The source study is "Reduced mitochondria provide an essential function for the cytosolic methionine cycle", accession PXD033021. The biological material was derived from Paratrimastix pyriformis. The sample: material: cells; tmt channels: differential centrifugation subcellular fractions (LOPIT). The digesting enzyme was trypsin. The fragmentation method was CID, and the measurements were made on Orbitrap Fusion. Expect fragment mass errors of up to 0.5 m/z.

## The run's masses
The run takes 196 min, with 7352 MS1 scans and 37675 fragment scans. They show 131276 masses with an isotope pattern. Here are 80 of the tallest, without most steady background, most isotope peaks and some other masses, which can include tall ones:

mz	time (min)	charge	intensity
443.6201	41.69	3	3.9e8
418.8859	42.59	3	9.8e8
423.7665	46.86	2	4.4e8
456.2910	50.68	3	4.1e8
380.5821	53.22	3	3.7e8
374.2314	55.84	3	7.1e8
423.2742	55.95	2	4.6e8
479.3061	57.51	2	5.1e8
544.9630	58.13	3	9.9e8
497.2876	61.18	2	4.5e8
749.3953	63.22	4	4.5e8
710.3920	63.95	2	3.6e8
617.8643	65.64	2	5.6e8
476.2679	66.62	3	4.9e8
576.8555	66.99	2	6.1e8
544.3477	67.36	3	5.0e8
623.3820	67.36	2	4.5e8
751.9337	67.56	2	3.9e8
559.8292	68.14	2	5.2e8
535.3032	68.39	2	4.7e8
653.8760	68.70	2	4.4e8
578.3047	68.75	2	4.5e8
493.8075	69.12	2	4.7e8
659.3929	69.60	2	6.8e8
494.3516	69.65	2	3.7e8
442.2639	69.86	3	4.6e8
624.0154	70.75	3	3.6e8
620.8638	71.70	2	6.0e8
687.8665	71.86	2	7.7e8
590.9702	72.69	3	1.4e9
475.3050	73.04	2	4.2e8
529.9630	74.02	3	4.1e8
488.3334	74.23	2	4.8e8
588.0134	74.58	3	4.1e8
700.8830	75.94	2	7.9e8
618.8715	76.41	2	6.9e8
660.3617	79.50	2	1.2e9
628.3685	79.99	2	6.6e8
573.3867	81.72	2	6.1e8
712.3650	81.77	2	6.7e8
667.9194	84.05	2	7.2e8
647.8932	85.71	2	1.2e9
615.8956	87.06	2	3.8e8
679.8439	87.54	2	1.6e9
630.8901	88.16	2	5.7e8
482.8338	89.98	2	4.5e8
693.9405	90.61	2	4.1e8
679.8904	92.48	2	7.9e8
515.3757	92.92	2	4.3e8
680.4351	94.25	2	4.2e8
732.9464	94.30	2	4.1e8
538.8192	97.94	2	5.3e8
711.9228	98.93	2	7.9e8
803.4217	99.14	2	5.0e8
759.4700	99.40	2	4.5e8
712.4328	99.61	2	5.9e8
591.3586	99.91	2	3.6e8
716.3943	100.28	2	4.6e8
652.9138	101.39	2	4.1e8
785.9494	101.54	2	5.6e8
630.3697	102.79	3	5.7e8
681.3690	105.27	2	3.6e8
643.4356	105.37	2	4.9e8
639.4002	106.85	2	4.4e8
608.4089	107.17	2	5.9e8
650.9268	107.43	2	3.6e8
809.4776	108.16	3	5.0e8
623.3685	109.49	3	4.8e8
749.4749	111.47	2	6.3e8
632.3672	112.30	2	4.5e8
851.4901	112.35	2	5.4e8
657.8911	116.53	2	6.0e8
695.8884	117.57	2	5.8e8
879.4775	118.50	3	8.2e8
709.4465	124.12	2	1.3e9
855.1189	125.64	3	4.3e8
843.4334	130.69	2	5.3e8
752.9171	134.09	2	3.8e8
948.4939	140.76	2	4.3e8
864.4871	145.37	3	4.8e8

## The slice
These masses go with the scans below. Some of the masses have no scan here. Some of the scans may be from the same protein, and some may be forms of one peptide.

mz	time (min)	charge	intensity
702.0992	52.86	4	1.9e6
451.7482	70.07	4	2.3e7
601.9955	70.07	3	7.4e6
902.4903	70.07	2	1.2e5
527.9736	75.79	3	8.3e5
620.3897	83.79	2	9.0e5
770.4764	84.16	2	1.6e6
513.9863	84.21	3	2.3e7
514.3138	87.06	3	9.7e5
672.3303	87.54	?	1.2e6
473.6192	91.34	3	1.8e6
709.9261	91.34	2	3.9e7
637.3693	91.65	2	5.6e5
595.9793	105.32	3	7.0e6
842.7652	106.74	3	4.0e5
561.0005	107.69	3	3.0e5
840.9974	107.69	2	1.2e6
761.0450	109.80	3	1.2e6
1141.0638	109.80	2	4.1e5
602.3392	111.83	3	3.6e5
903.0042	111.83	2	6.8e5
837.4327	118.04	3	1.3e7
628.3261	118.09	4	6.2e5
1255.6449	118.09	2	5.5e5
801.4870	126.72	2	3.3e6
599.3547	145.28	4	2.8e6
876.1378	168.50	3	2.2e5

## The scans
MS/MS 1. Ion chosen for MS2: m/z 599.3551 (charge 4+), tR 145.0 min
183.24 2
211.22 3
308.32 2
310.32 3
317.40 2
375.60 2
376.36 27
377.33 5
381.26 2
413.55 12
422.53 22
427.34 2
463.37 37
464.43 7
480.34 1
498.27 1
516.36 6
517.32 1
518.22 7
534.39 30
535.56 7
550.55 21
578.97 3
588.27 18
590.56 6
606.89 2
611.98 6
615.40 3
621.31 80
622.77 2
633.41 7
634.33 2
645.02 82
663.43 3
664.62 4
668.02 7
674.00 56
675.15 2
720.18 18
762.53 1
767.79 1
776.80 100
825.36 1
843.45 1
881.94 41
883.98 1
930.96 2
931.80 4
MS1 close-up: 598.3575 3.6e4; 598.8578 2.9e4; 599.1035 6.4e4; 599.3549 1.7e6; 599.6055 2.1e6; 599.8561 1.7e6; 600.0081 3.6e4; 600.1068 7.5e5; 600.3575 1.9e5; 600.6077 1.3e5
Assignment: (+229.16)-FFHEHGLDLLLPLVASK(+229.16) (99%)
Protein: V-type proton ATPase subunit H (PAPYR_4911, A0ABQ8UIR4)
Fragment ions: y1 = 376.36, y2 = 463.37, y3 = 534.39, y4^2 = 317.40, y6^2 = 422.53, b1 = 377.33, b9^2 = 663.43, b10^2 = 720.18, b11^2 = 776.80, b12^3 = 550.55, b13^2 = 881.94, b13^3 = 588.27, b14^3 = 621.31, b15^3 = 645.02, b16^3 = 674.00, y3-H2O = 516.36, y6-H2O^2 = 413.55, y3-H2O 13C = 517.32

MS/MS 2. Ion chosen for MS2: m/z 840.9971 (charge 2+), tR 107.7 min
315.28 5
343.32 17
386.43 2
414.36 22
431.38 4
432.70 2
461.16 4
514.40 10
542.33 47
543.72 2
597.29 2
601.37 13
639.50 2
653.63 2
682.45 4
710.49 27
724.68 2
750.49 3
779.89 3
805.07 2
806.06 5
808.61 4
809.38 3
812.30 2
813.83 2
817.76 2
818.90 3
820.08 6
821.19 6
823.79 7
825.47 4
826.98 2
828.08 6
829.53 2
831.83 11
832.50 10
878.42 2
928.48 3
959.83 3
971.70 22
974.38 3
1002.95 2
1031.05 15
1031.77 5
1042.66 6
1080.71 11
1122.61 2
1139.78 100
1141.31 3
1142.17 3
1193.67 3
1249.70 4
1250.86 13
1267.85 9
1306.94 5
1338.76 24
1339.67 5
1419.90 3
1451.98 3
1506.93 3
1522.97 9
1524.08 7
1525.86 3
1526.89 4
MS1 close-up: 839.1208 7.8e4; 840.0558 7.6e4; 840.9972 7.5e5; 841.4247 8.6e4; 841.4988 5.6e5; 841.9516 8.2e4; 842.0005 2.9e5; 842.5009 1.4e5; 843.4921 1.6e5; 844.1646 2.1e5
Assignment: (+229.16)-LAQPAPGSELLLSR (99%)
Protein: Peptidyl-Asp metallopeptidase (PAPYR_9200, A0ABQ8U8Y9)
Fragment ions: y5 = 601.37, y9 = 971.70, y10 = 1042.66, y11 = 1139.78, y12 = 1267.85, y13 = 1338.76, b1 = 343.32, b2 = 414.36, b3 = 542.33, b4 = 639.50, b5 = 710.49, b9 = 1080.71, b10 = 1193.67, b11 = 1306.94, b12 = 1419.90, b13 = 1506.93, y11-NH3 = 1122.61, y12-H2O = 1249.70, y12-NH3 = 1250.86, a1 = 315.28, a2 = 386.43, a3 = 514.40, a5 = 682.45, prec-H2O^2 = 831.83, y13 13C = 1339.67

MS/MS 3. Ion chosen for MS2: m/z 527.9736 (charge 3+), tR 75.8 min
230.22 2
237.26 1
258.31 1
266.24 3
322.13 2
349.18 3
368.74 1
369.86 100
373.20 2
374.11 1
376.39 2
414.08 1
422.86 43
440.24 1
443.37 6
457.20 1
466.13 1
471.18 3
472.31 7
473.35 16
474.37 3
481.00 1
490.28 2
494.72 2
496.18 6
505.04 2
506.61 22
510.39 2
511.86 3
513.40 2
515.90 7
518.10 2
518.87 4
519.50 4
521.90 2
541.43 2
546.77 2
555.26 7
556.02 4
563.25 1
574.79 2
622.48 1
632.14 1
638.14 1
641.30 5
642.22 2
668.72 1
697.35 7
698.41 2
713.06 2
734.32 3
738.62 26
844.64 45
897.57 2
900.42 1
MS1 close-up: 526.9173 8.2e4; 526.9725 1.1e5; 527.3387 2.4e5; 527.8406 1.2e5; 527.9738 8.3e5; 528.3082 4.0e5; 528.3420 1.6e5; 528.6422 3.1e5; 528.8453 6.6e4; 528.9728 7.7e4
Assignment: (+229.16)-EIPQM(+15.99)PPAPK(+229.16) (99%)
Protein: V-type proton ATPase subunit H (PAPYR_4911, A0ABQ8UIR4)
Fragment ions: y1 = 376.39, y2 = 473.35, y4 = 641.30, y5 = 738.62, y5^2 = 369.86, y6^2 = 443.37, b2 = 472.31, b4 = 697.35, b5 = 844.64, b5^2 = 422.86, b6^2 = 471.18, a3 = 541.43, y2 13C = 474.37, y4 13C = 642.22, b4 13C = 698.41

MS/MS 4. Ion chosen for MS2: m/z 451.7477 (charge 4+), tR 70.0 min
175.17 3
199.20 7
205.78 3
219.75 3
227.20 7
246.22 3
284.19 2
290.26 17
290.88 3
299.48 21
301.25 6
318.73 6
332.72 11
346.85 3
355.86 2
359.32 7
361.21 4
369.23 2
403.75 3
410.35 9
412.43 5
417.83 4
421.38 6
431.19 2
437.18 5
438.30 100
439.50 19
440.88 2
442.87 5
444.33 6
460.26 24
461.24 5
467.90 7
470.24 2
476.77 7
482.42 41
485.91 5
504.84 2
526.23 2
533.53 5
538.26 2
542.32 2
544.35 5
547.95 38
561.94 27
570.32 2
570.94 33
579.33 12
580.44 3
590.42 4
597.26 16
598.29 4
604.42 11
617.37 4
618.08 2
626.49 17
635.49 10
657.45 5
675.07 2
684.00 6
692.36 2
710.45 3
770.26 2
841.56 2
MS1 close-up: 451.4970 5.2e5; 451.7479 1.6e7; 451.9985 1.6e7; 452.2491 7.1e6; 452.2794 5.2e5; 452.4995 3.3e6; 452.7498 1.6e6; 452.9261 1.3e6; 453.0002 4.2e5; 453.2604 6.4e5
Assignment: (+229.16)-AHPEGIEMIHTIAR (99%)
Protein: V-type proton ATPase subunit H (PAPYR_4911, A0ABQ8UIR4)
Fragment ions: y1 = 175.17, y2 = 246.22, y3 = 359.32, y4 = 460.26, y5 = 597.26, y5^2 = 299.48, y6 = 710.45, y7 = 841.56, y8^2 = 485.91, y9^2 = 542.32, y10^2 = 570.94, y11^2 = 635.49, y12^2 = 684.00, b1 = 301.25, b2 = 438.30, b4^2 = 332.72, b7^2 = 482.42, b8^2 = 547.95, b9^2 = 604.42, y5-H2O = 579.33, y10-H2O^2 = 561.94, y11-H2O^2 = 626.49, a2 = 410.35, b2 13C = 439.50, y4 13C = 461.24, y5 13C = 598.29

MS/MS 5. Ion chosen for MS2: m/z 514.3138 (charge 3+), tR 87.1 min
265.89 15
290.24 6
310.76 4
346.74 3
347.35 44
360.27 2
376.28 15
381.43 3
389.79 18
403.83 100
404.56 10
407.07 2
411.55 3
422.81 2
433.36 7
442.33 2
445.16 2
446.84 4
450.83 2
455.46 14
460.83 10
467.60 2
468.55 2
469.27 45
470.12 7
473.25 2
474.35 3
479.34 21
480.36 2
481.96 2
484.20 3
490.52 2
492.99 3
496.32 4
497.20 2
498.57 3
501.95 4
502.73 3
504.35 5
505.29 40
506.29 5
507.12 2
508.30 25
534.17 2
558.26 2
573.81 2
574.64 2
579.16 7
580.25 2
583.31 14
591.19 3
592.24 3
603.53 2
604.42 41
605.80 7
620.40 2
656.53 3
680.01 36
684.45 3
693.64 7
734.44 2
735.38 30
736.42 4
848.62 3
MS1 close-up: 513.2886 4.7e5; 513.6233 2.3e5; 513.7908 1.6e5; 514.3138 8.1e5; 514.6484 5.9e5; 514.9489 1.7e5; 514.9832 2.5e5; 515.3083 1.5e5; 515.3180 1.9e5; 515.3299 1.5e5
Assignment: (+229.16)-VLHNLMVQ(+0.98)K(+229.16) (99%)
Protein: V-type proton ATPase subunit H (PAPYR_4911, A0ABQ8UIR4)
Fragment ions: y1 = 376.28, y2 = 505.29, y3 = 604.42, y4 = 735.38, b2 = 442.33, b4^2 = 347.35, b5^2 = 403.83, b6^2 = 469.27, b8^2 = 583.31, prec-H2O^3 = 508.30, y2 13C = 506.29, y4 13C = 736.42

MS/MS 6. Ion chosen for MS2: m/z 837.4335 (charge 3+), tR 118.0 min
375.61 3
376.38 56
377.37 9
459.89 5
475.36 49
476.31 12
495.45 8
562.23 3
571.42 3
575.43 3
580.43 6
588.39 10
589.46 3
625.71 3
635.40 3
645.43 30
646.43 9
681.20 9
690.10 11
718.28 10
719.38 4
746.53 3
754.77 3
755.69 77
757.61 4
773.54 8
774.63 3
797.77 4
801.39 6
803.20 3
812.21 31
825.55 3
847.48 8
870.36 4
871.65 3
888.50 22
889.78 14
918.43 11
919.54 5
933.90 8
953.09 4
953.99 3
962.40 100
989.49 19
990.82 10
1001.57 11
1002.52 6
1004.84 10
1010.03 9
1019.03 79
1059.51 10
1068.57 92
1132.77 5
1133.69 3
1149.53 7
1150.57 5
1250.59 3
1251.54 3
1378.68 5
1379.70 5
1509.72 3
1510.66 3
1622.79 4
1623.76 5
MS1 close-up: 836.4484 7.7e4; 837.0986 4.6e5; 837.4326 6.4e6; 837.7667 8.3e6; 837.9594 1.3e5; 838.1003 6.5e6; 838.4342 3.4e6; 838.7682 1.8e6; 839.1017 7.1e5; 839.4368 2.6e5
Assignment: (+229.16)-NMSGVEAAC(+57.02)TQMIDQGLVK(+229.16) (99%)
Protein: V-type proton ATPase subunit H (PAPYR_4911, A0ABQ8UIR4)
Fragment ions: y1 = 376.38, y2 = 475.36, y3 = 588.39, y4 = 645.43, y5 = 773.54, y6 = 888.50, y7 = 1001.57, y8 = 1132.77, b3 = 562.23, b5 = 718.28, b6 = 847.48, b7 = 918.43, b8 = 989.49, b9 = 1149.53, b9^2 = 575.43, b10 = 1250.59, b10^2 = 625.71, b11 = 1378.68, b11^2 = 690.10, b12 = 1509.72, b12^2 = 755.69, b13 = 1622.79, b13^2 = 812.21, b15^2 = 933.90, b16^2 = 962.40, y3-NH3 = 571.42, b16-H2O^2 = 953.09, y1 13C = 377.37, y2 13C = 476.31, y3 13C = 589.46, y4 13C = 646.43, b5 13C = 719.38, y5 13C = 774.63, b7 13C = 919.54, y7 13C = 1002.52, y8 13C = 1133.69, b9 13C = 1150.57, b11 13C = 1379.70, b12 13C = 1510.66, b13 13C = 1623.76

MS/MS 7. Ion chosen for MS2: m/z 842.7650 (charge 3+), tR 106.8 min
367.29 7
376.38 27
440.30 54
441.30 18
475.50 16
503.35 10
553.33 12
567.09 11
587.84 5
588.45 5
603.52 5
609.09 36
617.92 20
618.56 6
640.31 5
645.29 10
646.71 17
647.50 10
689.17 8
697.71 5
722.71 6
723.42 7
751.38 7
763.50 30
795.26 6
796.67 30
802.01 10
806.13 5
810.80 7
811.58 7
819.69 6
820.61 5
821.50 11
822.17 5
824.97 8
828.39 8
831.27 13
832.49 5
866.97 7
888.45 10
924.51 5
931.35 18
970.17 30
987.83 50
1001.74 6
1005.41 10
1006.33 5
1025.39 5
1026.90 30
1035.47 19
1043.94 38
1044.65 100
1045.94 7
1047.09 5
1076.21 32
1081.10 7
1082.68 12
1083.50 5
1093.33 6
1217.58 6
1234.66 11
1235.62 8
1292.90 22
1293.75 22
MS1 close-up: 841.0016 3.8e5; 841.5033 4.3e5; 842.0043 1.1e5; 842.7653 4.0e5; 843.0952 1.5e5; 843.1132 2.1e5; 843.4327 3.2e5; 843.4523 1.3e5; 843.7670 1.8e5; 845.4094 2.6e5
Relative to scan 6, this peptide measures about 15.99 Da heavier. Shared peaks include scan 6's y1, y2, y3, y4, y6 and y7. Shifted by that mass, divided by the ion's charge: that scan's b8 to 1005.41, b12^2 to 763.50, b16^2 to 970.17.
Assignment: (+229.16)-NM(+15.99)SGVEAAC(+57.02)TQMIDQGLVK(+229.16) (99%)
Protein: V-type proton ATPase subunit H (PAPYR_4911, A0ABQ8UIR4)
Fragment ions: y1 = 376.38, y2 = 475.50, y3 = 588.45, y4 = 645.29, y6 = 888.45, y7 = 1001.74, y8^2 = 567.09, y12^2 = 796.67, b8 = 1005.41, b8^2 = 503.35, b12^2 = 763.50, b16^2 = 970.17, b17^2 = 1026.90, b18^2 = 1076.21, b8 13C = 1006.33

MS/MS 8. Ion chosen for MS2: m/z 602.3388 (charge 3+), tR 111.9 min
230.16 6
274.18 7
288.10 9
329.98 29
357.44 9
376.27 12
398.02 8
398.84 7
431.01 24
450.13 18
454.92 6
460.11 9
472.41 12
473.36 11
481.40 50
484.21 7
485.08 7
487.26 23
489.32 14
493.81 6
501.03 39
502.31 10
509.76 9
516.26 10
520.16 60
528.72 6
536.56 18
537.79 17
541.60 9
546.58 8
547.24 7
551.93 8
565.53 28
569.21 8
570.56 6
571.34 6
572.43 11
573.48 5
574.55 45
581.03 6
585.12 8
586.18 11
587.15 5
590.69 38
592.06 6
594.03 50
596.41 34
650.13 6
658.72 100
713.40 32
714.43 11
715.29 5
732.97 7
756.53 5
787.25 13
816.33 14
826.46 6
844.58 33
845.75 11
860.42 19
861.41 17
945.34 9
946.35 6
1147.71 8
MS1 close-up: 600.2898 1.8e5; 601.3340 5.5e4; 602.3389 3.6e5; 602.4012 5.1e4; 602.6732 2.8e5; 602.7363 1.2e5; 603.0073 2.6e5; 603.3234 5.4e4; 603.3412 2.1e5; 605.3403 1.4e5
Assignment: (+229.16)-GEAILFTGEPTSVVR (99%)
Protein: Peptidyl-Asp metallopeptidase (PAPYR_9200, A0ABQ8U8Y9)
Fragment ions: y2 = 274.18, y4 = 460.11, y6 = 658.72, y6^2 = 329.98, y7 = 787.25, y8 = 844.58, y9 = 945.34, b3 = 487.26, b5 = 713.40, b5^2 = 357.44, b6 = 860.42, b7^2 = 481.40, b8^2 = 509.76, b9 = 1147.71, b9^2 = 574.55, b14^2 = 816.33, y8-H2O = 826.46, b7-H2O^2 = 472.41, b8-H2O^2 = 501.03, b9-H2O^2 = 565.53, a4 = 572.43, prec-H2O^3 = 596.41, b5 13C = 714.43, y8 13C = 845.75, y9 13C = 946.35

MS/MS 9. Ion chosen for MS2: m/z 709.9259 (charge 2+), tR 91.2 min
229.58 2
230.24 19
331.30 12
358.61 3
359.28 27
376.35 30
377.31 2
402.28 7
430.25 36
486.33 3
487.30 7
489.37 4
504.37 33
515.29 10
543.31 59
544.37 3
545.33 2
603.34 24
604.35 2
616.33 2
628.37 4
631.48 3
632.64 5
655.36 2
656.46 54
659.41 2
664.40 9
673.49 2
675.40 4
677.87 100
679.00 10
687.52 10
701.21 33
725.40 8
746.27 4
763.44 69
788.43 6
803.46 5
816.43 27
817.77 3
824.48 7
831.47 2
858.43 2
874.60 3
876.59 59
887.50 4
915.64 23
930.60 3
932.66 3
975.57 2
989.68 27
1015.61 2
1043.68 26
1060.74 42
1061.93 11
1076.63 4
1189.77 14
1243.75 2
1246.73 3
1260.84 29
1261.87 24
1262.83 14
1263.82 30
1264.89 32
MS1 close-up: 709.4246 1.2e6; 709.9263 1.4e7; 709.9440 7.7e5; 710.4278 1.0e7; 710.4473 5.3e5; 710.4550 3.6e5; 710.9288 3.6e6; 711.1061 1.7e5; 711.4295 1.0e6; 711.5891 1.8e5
Assignment: (+229.16)-EALLC(+57.02)VQK(+229.16) (99%)
Protein: V-type proton ATPase subunit H (PAPYR_4911, A0ABQ8UIR4)
Fragment ions: y1 = 376.35, y2 = 504.37, y3 = 603.34, y4 = 763.44, y5 = 876.59, y6 = 989.68, y7 = 1060.74, b1 = 359.28, b2 = 430.25, b3 = 543.31, b4 = 656.46, b5 = 816.43, b6 = 915.64, y2-H2O = 486.33, y2-NH3 = 487.30, a1 = 331.30, a2 = 402.28, a3 = 515.29, a7 = 1015.61, b7 or y7-NH3 = 1043.68, prec-H2O^2 = 701.21, y1 13C = 377.31, b3 13C = 544.37, y3 13C = 604.35, y7 13C = 1061.93

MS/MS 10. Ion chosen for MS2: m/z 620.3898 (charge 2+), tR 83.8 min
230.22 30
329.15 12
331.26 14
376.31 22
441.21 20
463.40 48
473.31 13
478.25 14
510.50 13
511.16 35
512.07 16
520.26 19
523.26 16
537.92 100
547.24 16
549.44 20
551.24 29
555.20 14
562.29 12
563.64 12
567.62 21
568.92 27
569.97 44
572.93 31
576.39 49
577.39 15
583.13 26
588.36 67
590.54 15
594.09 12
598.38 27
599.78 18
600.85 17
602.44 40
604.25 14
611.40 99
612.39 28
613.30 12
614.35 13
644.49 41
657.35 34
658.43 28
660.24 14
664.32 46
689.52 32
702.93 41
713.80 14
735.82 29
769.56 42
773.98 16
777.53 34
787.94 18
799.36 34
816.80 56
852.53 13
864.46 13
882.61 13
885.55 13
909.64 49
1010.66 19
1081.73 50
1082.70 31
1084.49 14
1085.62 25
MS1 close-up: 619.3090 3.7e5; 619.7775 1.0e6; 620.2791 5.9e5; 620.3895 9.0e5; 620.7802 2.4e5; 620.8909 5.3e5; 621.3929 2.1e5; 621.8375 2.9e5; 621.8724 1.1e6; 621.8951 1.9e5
Assignment: (+229.16)-TGYLISK(+229.16) (99%)
Protein: Peptidyl-Asp metallopeptidase (PAPYR_9200, A0ABQ8U8Y9)
Fragment ions: y1 = 376.31, y2 = 463.40, y3 = 576.39, y4 = 689.52, y5 = 852.53, y6 = 909.64, b1 = 331.26, b3 = 551.24, b4 = 664.32, b5 = 777.53, b6 = 864.46, a3 = 523.26, prec-H2O^2 = 611.40, y3 13C = 577.39

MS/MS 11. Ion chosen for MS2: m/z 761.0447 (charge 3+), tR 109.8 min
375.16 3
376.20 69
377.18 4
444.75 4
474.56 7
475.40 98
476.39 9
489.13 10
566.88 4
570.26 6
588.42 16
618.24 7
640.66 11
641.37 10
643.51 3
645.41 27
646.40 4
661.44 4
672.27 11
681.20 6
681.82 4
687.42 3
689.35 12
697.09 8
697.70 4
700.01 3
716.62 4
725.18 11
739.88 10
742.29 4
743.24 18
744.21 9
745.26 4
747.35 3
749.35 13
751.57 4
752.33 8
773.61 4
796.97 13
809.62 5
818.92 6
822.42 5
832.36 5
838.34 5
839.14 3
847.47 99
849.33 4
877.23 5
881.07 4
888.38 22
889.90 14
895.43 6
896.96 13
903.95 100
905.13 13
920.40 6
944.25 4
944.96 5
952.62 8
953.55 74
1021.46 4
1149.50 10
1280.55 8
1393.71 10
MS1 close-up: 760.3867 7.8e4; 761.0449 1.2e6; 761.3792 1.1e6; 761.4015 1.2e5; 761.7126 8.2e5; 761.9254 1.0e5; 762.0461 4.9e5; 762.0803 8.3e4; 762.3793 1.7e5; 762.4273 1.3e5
Against scan 6, the neutral mass is about 229.17 Da lighter. Recurring here: that scan's y1, y2, y3, y4, y5 and y6. Moved by the same mass: scan 6's b5 to 489.13, b6 to 618.24, b7 to 689.35, b9 to 920.40, b10 to 1021.46.
Assignment: NMSGVEAAC(+57.02)TQMIDQGLVK(+229.16) (99%)
Protein: V-type proton ATPase subunit H (PAPYR_4911, A0ABQ8UIR4)
Fragment ions: y1 = 376.20, y2 = 475.40, y3 = 588.42, y4 = 645.41, y5 = 773.61, y6 = 888.38, y6^2 = 444.75, y12^2 = 796.97, y13^2 = 832.36, y14^2 = 896.96, b5 = 489.13, b6 = 618.24, b7 = 689.35, b9 = 920.40, b10 = 1021.46, b11 = 1149.50, b12 = 1280.55, b12^2 = 640.66, b13 = 1393.71, b15^2 = 818.92, b16^2 = 847.47, b17^2 = 903.95, b18^2 = 953.55, b7-NH3 = 672.27, b8-H2O = 742.29, b8-NH3 = 743.24, y1 13C = 377.18, y2 13C = 476.39, y4 13C = 646.40, b8-NH3 13C = 744.21

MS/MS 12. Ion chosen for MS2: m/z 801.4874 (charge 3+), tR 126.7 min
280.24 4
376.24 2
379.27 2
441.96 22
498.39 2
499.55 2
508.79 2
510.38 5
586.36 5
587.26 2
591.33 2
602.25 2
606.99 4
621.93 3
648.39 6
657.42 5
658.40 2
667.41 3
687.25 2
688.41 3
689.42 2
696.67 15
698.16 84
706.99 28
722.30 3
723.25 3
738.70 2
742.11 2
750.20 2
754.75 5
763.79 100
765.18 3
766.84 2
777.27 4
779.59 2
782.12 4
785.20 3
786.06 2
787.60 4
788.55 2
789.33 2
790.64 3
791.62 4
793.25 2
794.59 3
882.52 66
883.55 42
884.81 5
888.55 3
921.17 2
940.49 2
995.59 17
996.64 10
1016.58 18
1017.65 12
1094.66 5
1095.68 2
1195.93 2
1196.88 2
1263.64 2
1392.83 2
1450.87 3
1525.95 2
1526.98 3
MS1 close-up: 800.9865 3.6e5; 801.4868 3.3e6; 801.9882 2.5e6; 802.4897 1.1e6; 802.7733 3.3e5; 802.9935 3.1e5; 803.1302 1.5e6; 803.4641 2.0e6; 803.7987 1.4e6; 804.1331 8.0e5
Assignment: unidentified

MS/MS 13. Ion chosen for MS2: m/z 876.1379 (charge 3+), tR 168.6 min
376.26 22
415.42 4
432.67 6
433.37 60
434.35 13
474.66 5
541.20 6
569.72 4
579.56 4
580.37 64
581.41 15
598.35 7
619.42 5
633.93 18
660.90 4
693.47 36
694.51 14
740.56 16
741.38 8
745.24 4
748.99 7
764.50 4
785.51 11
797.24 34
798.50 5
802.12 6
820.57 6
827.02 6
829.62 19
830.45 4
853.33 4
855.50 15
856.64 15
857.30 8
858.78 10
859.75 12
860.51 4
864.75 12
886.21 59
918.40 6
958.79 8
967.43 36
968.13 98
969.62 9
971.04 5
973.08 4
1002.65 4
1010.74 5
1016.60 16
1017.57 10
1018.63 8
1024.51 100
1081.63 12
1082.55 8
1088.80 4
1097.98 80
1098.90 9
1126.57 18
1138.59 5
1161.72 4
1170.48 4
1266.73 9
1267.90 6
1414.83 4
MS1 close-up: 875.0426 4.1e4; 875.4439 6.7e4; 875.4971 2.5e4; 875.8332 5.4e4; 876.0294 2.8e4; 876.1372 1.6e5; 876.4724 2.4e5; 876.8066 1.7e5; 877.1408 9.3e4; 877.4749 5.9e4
Assignment: (+229.16)-LYLGGANYGGAFDELYLFGK(+229.16) (99%)
Protein: Peptidyl-Asp metallopeptidase (PAPYR_9200, A0ABQ8U8Y9)
Fragment ions: y1 = 376.26, y2 = 433.37, y3 = 580.37, y4 = 693.47, y5 = 856.64, y6 = 969.62, b3 = 619.42, b7 = 918.40, b8 = 1081.63, b9 = 1138.59, b11 = 1266.73, b11^2 = 633.93, b14^2 = 829.62, b15^2 = 886.21, b16^2 = 967.43, b17^2 = 1024.51, b18^2 = 1097.98, b19^2 = 1126.57, y12-H2O^2 = 764.50, b14-H2O^2 = 820.57, b16-H2O^2 = 958.79, y2 13C = 434.35, y3 13C = 581.41, y4 13C = 694.51, b8 13C = 1082.55, b11 13C = 1267.90

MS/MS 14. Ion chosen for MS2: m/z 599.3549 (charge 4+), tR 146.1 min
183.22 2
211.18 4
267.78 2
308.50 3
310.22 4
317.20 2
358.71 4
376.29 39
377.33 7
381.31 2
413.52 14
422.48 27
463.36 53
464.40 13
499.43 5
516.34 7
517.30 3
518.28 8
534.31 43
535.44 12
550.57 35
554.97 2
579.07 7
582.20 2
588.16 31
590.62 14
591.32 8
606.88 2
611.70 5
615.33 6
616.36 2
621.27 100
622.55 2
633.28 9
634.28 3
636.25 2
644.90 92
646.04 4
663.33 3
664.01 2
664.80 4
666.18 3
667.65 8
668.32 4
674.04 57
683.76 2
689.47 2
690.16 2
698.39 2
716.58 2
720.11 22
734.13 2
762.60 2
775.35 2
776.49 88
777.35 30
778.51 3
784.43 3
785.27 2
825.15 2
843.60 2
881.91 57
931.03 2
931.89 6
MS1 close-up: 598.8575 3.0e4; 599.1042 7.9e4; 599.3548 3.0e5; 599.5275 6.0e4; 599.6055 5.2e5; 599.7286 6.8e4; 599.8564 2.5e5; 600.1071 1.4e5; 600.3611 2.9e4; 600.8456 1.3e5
The same precursor as scan 1. Recurring here: that scan's b13^3, b14^3, b15^3, y1, y2, y3, y4^2 and y6^2.
Assignment: (+229.16)-FFHEHGLDLLLPLVASK(+229.16) (99%)
Protein: V-type proton ATPase subunit H (PAPYR_4911, A0ABQ8UIR4)
Fragment ions: y1 = 376.29, y2 = 463.36, y3 = 534.31, y4 = 633.28, y4^2 = 317.20, y6 = 843.60, y6^2 = 422.48, b8^2 = 606.88, b9^2 = 663.33, b10^2 = 720.11, b11^2 = 776.49, b11^3 = 518.28, b12^2 = 825.15, b12^3 = 550.57, b13^2 = 881.91, b13^3 = 588.16, b14^2 = 931.03, b14^3 = 621.27, b15^3 = 644.90, y3-H2O = 516.34, y4 13C = 634.28

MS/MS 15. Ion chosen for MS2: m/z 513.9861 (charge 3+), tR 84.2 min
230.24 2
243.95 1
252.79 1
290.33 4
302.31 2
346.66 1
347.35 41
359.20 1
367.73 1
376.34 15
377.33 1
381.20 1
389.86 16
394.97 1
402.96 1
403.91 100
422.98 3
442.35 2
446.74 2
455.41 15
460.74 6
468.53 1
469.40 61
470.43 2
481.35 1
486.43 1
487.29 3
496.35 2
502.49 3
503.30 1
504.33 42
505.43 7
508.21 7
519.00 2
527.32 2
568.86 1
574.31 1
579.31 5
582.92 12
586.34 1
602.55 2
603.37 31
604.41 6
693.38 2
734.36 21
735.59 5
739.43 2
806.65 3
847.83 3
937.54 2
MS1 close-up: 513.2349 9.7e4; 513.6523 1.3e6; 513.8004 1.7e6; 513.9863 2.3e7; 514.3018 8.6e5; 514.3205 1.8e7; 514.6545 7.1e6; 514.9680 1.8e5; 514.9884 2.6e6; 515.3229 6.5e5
Relative to scan 5, this peptide measures about 0.98 Da lighter. The peaks in common include that scan's b2, b4^2, b5^2, b6^2, b8^2 and y1.
Assignment: (+229.16)-VLHNLMVQK(+229.16) (99%)
Protein: V-type proton ATPase subunit H (PAPYR_4911, A0ABQ8UIR4)
Fragment ions: y1 = 376.34, y2 = 504.33, y3 = 603.37, y3^2 = 302.31, y4 = 734.36, b2 = 442.35, b3 = 579.31, b3^2 = 290.33, b4 = 693.38, b4^2 = 347.35, b5 = 806.65, b5^2 = 403.91, b6^2 = 469.40, b7^2 = 519.00, b8^2 = 582.92, y2-NH3 = 487.29, prec-H2O^3 = 508.21, y1 13C = 377.33, y2 13C = 505.43, y3 13C = 604.41

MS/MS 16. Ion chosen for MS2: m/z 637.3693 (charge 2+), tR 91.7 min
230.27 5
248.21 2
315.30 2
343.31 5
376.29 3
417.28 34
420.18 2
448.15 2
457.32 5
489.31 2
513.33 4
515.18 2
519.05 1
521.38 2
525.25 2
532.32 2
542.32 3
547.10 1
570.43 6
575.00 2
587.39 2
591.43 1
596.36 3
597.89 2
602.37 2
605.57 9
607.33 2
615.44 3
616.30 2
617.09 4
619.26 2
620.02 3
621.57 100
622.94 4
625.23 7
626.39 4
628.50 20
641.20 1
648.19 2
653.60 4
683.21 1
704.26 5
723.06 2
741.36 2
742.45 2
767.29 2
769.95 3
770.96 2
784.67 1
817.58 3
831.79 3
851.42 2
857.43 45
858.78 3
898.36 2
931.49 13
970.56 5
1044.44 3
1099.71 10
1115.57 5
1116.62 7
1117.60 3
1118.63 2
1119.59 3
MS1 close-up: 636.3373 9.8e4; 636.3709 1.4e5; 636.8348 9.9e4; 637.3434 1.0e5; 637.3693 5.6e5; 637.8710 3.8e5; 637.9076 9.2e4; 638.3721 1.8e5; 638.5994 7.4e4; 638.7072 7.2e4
Assignment: (+229.16)-INLATDIER (99%)
Protein: Peptidyl-Asp metallopeptidase (PAPYR_9200, A0ABQ8U8Y9)
Fragment ions: y3 = 417.28, y7 = 817.58, y8 = 931.49, b1 = 343.31, b2 = 457.32, b3 = 570.43, b5 = 742.45, b6 = 857.43, b7 = 970.56, b8 = 1099.71, a1 = 315.30, a3 = 542.32, prec-H2O^2 = 628.50

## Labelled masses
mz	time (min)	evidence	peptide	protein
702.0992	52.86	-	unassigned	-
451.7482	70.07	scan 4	(+229.16)-AHPEGIEMIHTIAR	V-type proton ATPase subunit H (A0ABQ8UIR4)
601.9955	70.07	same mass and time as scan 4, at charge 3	(+229.16)-AHPEGIEMIHTIAR	V-type proton ATPase subunit H (A0ABQ8UIR4)
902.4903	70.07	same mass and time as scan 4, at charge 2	(+229.16)-AHPEGIEMIHTIAR	V-type proton ATPase subunit H (A0ABQ8UIR4)
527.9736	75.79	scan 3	(+229.16)-EIPQM(+15.99)PPAPK(+229.16)	V-type proton ATPase subunit H (A0ABQ8UIR4)
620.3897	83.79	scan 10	(+229.16)-TGYLISK(+229.16)	Peptidyl-Asp metallopeptidase (A0ABQ8U8Y9)
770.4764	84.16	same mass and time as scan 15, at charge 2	(+229.16)-VLHNLMVQK(+229.16)	V-type proton ATPase subunit H (A0ABQ8UIR4)
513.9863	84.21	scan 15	(+229.16)-VLHNLMVQK(+229.16)	V-type proton ATPase subunit H (A0ABQ8UIR4)
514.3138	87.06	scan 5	(+229.16)-VLHNLMVQ(+0.98)K(+229.16)	V-type proton ATPase subunit H (A0ABQ8UIR4)
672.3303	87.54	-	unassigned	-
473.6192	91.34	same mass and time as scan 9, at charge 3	(+229.16)-EALLC(+57.02)VQK(+229.16)	V-type proton ATPase subunit H (A0ABQ8UIR4)
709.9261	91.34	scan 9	(+229.16)-EALLC(+57.02)VQK(+229.16)	V-type proton ATPase subunit H (A0ABQ8UIR4)
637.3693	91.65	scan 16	(+229.16)-INLATDIER	Peptidyl-Asp metallopeptidase (A0ABQ8U8Y9)
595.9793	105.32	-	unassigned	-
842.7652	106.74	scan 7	(+229.16)-NM(+15.99)SGVEAAC(+57.02)TQMIDQGLVK(+229.16)	V-type proton ATPase subunit H (A0ABQ8UIR4)
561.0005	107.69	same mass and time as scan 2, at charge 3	(+229.16)-LAQPAPGSELLLSR	Peptidyl-Asp metallopeptidase (A0ABQ8U8Y9)
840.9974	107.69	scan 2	(+229.16)-LAQPAPGSELLLSR	Peptidyl-Asp metallopeptidase (A0ABQ8U8Y9)
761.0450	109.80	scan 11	NMSGVEAAC(+57.02)TQMIDQGLVK(+229.16)	V-type proton ATPase subunit H (A0ABQ8UIR4)
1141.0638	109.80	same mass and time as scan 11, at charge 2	NMSGVEAAC(+57.02)TQMIDQGLVK(+229.16)	V-type proton ATPase subunit H (A0ABQ8UIR4)
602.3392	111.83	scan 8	(+229.16)-GEAILFTGEPTSVVR	Peptidyl-Asp metallopeptidase (A0ABQ8U8Y9)
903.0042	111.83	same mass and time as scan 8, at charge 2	(+229.16)-GEAILFTGEPTSVVR	Peptidyl-Asp metallopeptidase (A0ABQ8U8Y9)
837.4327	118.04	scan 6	(+229.16)-NMSGVEAAC(+57.02)TQMIDQGLVK(+229.16)	V-type proton ATPase subunit H (A0ABQ8UIR4)
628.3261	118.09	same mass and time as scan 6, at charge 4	(+229.16)-NMSGVEAAC(+57.02)TQMIDQGLVK(+229.16)	V-type proton ATPase subunit H (A0ABQ8UIR4)
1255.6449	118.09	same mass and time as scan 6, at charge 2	(+229.16)-NMSGVEAAC(+57.02)TQMIDQGLVK(+229.16)	V-type proton ATPase subunit H (A0ABQ8UIR4)
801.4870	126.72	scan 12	unassigned	-
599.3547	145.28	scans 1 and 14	(+229.16)-FFHEHGLDLLLPLVASK(+229.16)	V-type proton ATPase subunit H (A0ABQ8UIR4)
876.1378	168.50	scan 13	(+229.16)-LYLGGANYGGAFDELYLFGK(+229.16)	Peptidyl-Asp metallopeptidase (A0ABQ8U8Y9)

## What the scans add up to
- Scans 1, 3, 4, 5, 6, 7, 9, 11, 14 and 15: 6 peptides of V-type proton ATPase subunit H (PAPYR_4911, A0ABQ8UIR4). These scans cover residues 97-110, 196-212, 271-298, 423-430 and 468-477 of its 478 residues.
- Scans 2, 8, 10, 13 and 16: 5 peptides of Peptidyl-Asp metallopeptidase (PAPYR_9200, A0ABQ8U8Y9). These scans cover residues 351-365, 391-397, 432-440, 762-775 and 2153-2172 of its 2382 residues.